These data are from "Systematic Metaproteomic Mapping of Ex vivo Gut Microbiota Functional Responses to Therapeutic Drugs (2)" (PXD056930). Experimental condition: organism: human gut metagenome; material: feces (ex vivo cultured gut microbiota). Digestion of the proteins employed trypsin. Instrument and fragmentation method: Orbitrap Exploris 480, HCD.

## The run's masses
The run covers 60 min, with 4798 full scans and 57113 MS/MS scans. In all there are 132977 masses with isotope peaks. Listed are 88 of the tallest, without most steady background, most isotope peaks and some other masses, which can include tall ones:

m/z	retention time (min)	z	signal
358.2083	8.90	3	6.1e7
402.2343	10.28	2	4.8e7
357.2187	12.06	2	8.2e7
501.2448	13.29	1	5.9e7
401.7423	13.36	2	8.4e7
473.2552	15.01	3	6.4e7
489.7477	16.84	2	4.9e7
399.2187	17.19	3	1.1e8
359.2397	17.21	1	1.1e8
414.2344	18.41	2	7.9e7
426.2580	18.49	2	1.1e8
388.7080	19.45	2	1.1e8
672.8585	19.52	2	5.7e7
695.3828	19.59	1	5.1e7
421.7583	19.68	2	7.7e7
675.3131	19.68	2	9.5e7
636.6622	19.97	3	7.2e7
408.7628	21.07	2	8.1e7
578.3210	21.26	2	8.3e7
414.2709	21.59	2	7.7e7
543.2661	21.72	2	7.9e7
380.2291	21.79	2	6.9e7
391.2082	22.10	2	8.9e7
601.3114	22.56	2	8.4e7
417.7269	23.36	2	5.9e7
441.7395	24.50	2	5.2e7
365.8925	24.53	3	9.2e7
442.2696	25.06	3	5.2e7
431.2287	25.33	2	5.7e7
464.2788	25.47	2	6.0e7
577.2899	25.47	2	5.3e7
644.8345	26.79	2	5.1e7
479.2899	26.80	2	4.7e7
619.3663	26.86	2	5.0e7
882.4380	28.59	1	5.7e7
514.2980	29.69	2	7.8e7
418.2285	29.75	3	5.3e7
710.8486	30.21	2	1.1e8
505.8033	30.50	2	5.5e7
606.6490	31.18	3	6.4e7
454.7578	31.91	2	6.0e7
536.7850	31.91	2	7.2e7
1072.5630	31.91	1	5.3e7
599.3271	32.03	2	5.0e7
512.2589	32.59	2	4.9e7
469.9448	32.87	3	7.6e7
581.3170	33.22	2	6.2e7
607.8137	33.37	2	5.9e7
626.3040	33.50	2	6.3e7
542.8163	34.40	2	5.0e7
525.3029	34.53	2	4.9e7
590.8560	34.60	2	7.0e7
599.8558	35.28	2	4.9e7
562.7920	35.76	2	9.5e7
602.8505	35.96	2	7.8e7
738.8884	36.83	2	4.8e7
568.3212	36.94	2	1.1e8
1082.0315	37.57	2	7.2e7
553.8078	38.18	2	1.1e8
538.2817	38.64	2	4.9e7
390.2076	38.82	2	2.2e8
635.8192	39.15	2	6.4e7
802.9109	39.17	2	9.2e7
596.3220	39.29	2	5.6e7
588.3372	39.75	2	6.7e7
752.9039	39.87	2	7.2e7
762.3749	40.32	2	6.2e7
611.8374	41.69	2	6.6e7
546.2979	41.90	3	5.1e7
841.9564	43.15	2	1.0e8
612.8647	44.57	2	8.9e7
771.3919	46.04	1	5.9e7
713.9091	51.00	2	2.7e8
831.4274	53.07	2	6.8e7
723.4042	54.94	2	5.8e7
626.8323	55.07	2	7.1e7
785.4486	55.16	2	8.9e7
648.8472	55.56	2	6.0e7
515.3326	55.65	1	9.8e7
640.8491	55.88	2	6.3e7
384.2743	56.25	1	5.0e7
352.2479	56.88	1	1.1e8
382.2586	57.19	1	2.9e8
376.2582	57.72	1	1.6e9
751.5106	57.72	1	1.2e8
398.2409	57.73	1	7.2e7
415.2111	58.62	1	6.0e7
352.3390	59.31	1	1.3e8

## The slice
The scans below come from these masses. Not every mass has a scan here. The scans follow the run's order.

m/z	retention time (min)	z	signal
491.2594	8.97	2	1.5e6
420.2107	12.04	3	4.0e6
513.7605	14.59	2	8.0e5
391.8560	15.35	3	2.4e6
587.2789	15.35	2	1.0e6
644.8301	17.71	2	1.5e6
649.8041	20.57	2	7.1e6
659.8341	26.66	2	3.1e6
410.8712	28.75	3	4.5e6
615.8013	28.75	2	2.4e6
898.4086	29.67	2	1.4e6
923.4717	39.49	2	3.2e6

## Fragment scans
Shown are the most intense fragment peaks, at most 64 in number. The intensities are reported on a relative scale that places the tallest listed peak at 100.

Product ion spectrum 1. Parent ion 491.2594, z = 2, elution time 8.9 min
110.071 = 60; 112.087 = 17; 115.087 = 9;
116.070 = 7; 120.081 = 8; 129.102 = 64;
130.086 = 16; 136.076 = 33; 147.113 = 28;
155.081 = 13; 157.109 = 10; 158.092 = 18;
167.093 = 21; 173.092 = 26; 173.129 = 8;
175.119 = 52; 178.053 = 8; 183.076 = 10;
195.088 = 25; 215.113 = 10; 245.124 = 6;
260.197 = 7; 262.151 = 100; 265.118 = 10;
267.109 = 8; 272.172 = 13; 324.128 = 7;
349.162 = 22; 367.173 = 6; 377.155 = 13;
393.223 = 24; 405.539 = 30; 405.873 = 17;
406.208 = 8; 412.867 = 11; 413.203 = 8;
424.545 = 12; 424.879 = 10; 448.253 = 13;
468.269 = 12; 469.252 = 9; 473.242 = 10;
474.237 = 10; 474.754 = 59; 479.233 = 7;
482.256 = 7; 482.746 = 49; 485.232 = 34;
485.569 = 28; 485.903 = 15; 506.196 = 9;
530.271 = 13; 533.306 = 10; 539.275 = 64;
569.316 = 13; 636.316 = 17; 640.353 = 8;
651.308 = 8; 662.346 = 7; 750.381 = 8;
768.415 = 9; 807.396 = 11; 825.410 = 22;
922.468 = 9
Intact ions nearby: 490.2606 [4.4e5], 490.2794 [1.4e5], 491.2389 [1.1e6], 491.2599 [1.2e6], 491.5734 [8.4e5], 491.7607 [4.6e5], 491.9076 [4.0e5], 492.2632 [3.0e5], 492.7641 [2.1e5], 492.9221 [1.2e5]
Putative IDs:
* RYETTVGR (almost certain)
Matched peaks:
mz,ion
175.119,y1
533.306,y5
662.346,y6
825.410,y7
413.203,y7^2
651.308,b5
750.381,b6
807.396,b7
157.109,y1-H2O
158.092,y1-NH3
215.113,y2-NH3
482.256,p-H2O^2
482.746,p-NH3^2
112.087,R-NH3 immonium
136.076,Y immonium

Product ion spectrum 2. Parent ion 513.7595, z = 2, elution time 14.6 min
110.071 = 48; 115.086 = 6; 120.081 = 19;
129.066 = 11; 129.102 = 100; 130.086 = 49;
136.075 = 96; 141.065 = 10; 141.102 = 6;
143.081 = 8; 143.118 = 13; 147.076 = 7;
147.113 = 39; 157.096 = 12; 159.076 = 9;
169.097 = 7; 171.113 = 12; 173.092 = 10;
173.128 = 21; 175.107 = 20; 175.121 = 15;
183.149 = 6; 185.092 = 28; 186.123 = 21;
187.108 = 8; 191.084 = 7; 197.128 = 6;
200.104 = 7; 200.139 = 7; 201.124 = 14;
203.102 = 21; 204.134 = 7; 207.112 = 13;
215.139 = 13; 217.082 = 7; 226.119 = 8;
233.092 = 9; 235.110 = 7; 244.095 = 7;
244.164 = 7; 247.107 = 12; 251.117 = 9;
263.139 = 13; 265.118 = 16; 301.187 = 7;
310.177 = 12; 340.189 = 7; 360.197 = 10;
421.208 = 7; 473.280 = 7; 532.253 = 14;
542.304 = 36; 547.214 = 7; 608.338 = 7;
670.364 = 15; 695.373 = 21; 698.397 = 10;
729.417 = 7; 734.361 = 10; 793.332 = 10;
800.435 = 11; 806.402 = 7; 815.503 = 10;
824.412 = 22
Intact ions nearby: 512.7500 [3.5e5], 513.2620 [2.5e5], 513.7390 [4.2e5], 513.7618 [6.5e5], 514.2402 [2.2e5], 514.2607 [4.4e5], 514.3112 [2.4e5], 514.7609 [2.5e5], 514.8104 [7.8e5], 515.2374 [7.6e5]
Putative IDs:
* TTESGLQYK (almost certain)
Matched peaks:
mz,ion
147.113,y1
310.177,y2
608.338,y5
695.373,y6
824.412,y7
203.102,b2
129.102,y1-H2O
130.086,y1-NH3
421.208,y3-NH3
806.402,y7-H2O
185.092,b2-H2O
175.107,a2
136.075,Y immonium

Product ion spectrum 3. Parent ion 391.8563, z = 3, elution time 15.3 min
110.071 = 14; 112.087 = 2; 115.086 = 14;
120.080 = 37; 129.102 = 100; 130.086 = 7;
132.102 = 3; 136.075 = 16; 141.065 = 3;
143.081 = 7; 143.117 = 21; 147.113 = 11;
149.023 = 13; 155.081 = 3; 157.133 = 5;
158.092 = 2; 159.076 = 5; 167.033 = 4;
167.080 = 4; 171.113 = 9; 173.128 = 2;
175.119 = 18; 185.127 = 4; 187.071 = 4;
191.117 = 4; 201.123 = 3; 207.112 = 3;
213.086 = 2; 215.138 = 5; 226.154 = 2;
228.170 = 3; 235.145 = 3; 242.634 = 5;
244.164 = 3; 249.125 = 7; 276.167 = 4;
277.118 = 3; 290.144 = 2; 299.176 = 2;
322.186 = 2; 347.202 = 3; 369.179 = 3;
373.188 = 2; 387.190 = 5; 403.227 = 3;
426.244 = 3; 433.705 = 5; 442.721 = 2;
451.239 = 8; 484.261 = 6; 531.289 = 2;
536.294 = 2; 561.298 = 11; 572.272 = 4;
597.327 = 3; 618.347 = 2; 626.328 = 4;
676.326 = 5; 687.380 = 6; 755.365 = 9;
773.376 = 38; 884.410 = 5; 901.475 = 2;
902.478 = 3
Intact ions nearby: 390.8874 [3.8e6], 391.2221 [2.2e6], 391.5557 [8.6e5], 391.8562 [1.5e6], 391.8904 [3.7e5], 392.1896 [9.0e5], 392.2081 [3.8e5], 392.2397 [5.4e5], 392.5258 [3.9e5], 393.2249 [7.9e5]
Putative IDs:
* AAFEEAEHAAK (almost certain)
Matched peaks:
mz,ion
147.113,y1
426.244,y4
626.328,y6
755.365,y7
884.410,y8
143.081,b2
129.102,y1-H2O
130.086,y1-NH3
201.123,y2-NH3
369.179,y7-H2O^2
433.705,y8-H2O^2
115.086,a2
110.071,H immonium
120.080,F immonium

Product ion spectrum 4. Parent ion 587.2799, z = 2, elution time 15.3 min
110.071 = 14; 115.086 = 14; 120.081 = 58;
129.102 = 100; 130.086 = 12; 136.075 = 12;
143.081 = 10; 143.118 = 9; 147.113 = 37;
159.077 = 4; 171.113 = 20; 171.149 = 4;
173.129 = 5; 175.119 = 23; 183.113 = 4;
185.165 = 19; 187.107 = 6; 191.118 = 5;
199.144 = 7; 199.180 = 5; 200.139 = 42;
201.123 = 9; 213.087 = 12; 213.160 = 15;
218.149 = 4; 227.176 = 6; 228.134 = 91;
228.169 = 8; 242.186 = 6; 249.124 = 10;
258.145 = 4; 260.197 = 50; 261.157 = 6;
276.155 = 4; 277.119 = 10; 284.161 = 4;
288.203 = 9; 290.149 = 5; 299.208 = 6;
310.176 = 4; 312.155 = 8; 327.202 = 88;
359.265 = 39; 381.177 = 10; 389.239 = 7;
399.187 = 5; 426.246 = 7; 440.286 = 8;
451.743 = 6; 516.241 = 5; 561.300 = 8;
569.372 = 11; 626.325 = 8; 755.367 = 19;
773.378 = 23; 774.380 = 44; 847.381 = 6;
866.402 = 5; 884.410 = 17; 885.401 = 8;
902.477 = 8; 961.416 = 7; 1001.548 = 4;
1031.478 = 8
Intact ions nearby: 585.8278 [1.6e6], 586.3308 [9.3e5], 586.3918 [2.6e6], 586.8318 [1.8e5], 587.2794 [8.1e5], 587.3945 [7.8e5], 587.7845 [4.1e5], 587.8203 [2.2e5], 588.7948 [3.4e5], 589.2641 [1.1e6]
The same neutral mass as scan 3, in a different charge state and at about the same time. Shared peaks include that scan's b2, y1, y4, y6, y7 and y8.
Putative IDs:
* AAFEEAEHAAK (almost certain)
Matched peaks:
mz,ion
147.113,y1
218.149,y2
426.246,y4
626.325,y6
755.367,y7
884.410,y8
1031.478,y9
516.241,y9^2
143.081,b2
290.149,b3
129.102,y1-H2O
130.086,y1-NH3
200.139,y2-H2O
201.123,y2-NH3
866.402,y8-H2O
115.086,a2
110.071,H immonium
120.081,F immonium

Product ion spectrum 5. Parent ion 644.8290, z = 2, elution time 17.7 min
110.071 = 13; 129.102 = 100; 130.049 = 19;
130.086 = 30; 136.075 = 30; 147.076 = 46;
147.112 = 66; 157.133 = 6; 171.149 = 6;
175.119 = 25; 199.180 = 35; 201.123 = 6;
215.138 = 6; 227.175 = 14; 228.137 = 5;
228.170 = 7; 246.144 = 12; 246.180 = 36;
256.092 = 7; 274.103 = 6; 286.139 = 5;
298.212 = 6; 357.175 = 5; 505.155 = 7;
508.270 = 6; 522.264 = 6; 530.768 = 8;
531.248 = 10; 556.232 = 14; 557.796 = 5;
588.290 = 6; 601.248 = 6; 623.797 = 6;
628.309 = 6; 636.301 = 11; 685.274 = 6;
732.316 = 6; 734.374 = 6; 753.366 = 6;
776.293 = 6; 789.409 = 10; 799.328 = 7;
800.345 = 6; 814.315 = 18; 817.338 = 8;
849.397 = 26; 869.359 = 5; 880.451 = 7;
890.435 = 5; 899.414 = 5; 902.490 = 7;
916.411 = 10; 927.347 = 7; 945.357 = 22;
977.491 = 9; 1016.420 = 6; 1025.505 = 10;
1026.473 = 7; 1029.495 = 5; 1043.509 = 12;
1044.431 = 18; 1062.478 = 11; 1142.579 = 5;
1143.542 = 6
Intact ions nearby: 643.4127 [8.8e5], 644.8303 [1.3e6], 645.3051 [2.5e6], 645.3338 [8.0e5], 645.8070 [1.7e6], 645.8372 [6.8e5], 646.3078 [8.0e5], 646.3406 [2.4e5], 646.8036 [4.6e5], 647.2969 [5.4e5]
Putative IDs:
* IIGDHTDKYVQ (almost certain)
Matched peaks:
mz,ion
147.076,y1
246.144,y2
753.366,y6
890.435,y7
1062.478,y9
588.290,y10^2
227.175,b2
880.451,b8
1043.509,b9
522.264,b9^2
1142.579,b10
130.049,y1-NH3
1025.505,b9-H2O
1026.473,b9-NH3
199.180,a2
286.139,int(IGD)
110.071,H immonium
136.075,Y immonium

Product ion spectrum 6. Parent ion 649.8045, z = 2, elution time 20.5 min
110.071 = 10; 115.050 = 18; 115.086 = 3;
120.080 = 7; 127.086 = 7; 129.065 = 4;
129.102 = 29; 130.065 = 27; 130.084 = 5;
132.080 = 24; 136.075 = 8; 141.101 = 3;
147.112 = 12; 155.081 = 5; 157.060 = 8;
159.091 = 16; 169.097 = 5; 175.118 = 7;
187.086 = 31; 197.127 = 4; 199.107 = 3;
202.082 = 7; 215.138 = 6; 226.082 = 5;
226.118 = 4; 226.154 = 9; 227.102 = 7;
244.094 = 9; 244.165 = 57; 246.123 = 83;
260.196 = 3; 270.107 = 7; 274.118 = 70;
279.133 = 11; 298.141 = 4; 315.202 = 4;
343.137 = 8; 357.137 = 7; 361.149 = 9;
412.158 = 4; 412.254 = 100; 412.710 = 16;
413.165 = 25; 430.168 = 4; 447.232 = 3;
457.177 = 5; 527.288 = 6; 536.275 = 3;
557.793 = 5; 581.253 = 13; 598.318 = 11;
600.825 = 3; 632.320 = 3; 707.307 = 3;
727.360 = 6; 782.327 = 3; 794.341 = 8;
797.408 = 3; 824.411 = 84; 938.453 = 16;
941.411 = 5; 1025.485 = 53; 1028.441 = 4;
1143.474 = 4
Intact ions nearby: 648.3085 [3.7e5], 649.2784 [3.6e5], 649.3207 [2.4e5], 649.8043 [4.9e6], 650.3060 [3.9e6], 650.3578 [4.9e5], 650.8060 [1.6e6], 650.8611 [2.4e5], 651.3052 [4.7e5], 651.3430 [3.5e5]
Putative IDs:
* SWSNPEADPAPK (almost certain)
Matched peaks:
mz,ion
147.112,y1
244.165,y2
315.202,y3
412.254,y4
598.318,y6
727.360,y7
824.411,y8
412.710,y8^2
938.453,y9
1025.485,y10
274.118,b2
361.149,b3
129.102,y1-H2O
130.084,y1-NH3
226.154,y2-H2O
343.137,b3-H2O
457.177,b4-H2O
246.123,a2
141.101,int(PA-CO)
169.097,int(PA)
199.107,int(PE-CO)
202.082,int(SN)
227.102,int(PE)
298.141,int(PEA)
413.165,int(PEAD)
581.253,int(PEADPA)
159.091,W immonium

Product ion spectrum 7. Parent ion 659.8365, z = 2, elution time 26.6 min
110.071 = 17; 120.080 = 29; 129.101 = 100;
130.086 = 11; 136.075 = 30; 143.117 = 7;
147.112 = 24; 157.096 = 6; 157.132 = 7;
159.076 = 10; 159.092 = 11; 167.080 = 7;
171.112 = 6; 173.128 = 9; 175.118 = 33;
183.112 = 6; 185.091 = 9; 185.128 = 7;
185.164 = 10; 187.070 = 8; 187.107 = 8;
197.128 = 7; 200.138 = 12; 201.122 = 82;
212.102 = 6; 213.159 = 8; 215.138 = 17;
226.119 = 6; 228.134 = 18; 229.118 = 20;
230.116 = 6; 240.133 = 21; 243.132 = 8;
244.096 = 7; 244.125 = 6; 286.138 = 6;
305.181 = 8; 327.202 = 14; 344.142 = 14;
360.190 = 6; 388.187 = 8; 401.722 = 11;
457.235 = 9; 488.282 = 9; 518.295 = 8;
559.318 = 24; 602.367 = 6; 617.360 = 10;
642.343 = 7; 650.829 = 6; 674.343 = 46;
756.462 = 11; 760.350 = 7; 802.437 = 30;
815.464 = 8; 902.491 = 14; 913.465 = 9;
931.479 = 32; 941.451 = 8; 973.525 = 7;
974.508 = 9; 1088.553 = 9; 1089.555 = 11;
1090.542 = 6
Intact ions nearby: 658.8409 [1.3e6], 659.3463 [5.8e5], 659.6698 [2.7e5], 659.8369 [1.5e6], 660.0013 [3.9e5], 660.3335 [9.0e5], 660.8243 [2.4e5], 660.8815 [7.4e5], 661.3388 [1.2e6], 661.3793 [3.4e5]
Putative IDs:
* (-17.03)-QYIEKDAALER (almost certain)
Matched peaks:
mz,ion
175.118,y1
488.282,y4
559.318,y5
674.343,y6
802.437,y7
401.722,y7^2
931.479,y8
388.187,b3
760.350,b6
913.465,y8-H2O
457.235,y8-H2O^2
360.190,a3
650.829,p-H2O^2
136.075,Y immonium

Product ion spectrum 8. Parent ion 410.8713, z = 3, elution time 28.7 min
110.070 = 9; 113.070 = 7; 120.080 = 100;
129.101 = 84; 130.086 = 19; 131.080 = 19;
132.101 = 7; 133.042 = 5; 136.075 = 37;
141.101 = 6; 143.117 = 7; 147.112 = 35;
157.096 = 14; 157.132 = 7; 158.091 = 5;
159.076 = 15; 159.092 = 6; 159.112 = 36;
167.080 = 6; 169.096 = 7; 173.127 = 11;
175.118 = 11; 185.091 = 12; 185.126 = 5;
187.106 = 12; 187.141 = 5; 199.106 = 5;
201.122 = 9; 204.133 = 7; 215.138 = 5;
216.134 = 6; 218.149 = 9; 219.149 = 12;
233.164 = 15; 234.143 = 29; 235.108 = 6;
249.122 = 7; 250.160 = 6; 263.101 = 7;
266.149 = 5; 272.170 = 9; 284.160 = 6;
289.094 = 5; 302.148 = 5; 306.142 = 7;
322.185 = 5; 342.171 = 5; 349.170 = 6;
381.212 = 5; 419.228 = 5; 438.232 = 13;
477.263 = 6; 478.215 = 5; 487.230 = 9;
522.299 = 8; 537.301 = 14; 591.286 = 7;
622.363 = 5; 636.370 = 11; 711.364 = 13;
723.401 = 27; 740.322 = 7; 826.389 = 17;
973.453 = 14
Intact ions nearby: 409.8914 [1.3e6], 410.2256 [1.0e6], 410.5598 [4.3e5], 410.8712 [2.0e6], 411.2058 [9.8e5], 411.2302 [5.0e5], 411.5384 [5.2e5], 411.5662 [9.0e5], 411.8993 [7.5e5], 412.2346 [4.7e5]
Putative IDs:
* ASVFDSFKDSK (almost certain)
Matched peaks:
mz,ion
147.112,y1
234.143,y2
349.170,y3
477.263,y4
711.364,y6
826.389,y7
973.453,y8
487.230,y8^2
159.076,b2
129.101,y1-H2O
130.086,y1-NH3
216.134,y2-H2O
131.080,a2
120.080,F immonium

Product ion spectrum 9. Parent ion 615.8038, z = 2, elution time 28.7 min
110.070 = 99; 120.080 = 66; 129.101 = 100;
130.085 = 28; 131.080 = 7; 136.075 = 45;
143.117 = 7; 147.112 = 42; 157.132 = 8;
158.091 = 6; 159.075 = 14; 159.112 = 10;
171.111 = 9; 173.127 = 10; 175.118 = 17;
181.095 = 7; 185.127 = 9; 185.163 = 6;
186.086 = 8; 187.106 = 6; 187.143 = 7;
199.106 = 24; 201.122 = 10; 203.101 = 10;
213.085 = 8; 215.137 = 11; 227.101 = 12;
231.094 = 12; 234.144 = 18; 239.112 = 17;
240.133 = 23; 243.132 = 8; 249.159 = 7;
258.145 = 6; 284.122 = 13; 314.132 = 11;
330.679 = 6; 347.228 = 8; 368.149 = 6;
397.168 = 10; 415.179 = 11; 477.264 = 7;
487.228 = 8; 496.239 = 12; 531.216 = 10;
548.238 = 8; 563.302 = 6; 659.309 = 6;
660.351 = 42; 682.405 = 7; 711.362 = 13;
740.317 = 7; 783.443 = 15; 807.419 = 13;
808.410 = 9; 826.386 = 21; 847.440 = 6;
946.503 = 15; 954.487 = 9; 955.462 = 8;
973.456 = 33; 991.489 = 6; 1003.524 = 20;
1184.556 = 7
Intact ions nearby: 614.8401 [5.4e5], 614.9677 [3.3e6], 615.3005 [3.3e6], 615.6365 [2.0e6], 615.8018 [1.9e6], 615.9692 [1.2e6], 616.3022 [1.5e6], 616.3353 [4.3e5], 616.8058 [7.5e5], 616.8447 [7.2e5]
The same neutral mass as scan 8, in a different charge state and at about the same time. The peaks in common include that scan's b2, y1, y2, y4, y6, y7, y8 and y8^2.
Putative IDs:
* ASVFDSFKDSK (almost certain)
Matched peaks:
mz,ion
147.112,y1
234.144,y2
477.264,y4
711.362,y6
826.386,y7
973.456,y8
487.228,y8^2
159.075,b2
258.145,b3
129.101,y1-H2O
130.085,y1-NH3
240.133,b3-H2O
131.080,a2
120.080,F immonium

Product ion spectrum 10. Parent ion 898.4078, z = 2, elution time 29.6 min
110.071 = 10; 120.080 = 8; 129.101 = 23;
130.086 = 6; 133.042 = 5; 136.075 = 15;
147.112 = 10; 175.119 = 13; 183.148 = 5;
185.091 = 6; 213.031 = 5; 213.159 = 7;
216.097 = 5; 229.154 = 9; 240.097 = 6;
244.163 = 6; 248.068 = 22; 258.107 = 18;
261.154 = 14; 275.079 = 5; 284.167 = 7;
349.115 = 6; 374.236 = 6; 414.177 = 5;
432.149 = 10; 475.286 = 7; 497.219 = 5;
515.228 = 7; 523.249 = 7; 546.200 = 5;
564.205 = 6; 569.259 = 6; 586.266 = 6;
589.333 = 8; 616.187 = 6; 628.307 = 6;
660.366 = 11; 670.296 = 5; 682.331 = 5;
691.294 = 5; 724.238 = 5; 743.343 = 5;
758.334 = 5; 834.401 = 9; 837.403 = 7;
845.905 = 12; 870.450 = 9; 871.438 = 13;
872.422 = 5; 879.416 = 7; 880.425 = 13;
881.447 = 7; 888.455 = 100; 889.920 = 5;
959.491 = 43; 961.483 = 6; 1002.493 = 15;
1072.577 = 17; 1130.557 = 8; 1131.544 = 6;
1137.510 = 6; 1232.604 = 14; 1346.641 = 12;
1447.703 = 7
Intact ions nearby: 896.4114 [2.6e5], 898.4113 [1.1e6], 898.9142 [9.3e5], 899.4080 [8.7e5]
Putative IDs:
* SC(+57.02)TTNC(+57.02)LAPMANTLNK (almost certain)
Matched peaks:
mz,ion
147.112,y1
261.154,y2
374.236,y3
475.286,y4
589.333,y5
660.366,y6
888.455,y8
959.491,y9
1072.577,y10
1232.604,y11
1346.641,y12
1447.703,y13
248.068,b2
349.115,b3
564.205,b5
724.238,b6
129.101,y1-H2O
130.086,y1-NH3
870.450,y8-H2O
871.438,y8-NH3
432.149,b4-H2O
546.200,b5-H2O
216.097,int(TN)
275.079,int(NC(+57.02))
414.177,int(PMAN)
515.228,int(PMANT)
628.307,int(PMANTL)
133.042,C(cam) immonium

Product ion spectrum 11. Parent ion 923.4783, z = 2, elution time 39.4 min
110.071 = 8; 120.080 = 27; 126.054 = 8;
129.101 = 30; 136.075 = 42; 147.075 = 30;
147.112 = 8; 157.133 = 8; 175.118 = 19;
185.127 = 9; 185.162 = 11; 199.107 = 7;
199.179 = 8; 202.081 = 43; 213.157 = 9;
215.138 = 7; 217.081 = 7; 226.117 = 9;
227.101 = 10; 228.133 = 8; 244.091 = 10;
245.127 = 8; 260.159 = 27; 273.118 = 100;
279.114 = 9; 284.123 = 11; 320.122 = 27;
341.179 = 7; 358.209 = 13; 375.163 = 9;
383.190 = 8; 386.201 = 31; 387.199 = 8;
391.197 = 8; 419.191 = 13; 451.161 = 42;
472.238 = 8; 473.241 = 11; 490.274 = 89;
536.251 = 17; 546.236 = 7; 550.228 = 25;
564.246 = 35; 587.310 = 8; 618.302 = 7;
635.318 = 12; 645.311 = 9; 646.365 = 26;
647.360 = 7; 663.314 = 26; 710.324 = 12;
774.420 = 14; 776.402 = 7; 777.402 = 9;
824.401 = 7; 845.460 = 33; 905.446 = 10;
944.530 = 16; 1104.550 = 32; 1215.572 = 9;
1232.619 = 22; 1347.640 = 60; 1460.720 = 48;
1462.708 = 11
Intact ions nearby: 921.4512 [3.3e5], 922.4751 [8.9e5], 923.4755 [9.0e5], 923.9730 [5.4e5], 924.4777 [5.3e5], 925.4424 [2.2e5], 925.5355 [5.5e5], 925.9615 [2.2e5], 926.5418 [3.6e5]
Putative IDs:
* SNAIIDQC(+57.02)VAQGVPFAR (highly likely)
Matched peaks:
mz,ion
175.118,y1
490.274,y4
646.365,y6
774.420,y7
845.460,y8
944.530,y9
1104.550,y10
1232.619,y11
1347.640,y12
1460.720,y13
202.081,b2
273.118,b3
386.201,b4
157.133,int(AI-CO)
185.127,int(AI)
244.091,int(DQ)
245.127,int(PF)
120.080,F immonium

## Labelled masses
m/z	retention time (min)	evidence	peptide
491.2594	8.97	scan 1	RYETTVGR
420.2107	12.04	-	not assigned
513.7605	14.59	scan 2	TTESGLQYK
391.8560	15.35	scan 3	AAFEEAEHAAK
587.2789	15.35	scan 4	AAFEEAEHAAK
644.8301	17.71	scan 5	IIGDHTDKYVQ
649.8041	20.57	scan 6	SWSNPEADPAPK
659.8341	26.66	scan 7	(-17.03)-QYIEKDAALER
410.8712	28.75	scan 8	ASVFDSFKDSK
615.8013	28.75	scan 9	ASVFDSFKDSK
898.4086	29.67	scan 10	SC(+57.02)TTNC(+57.02)LAPMANTLNK
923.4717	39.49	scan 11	SNAIIDQC(+57.02)VAQGVPFAR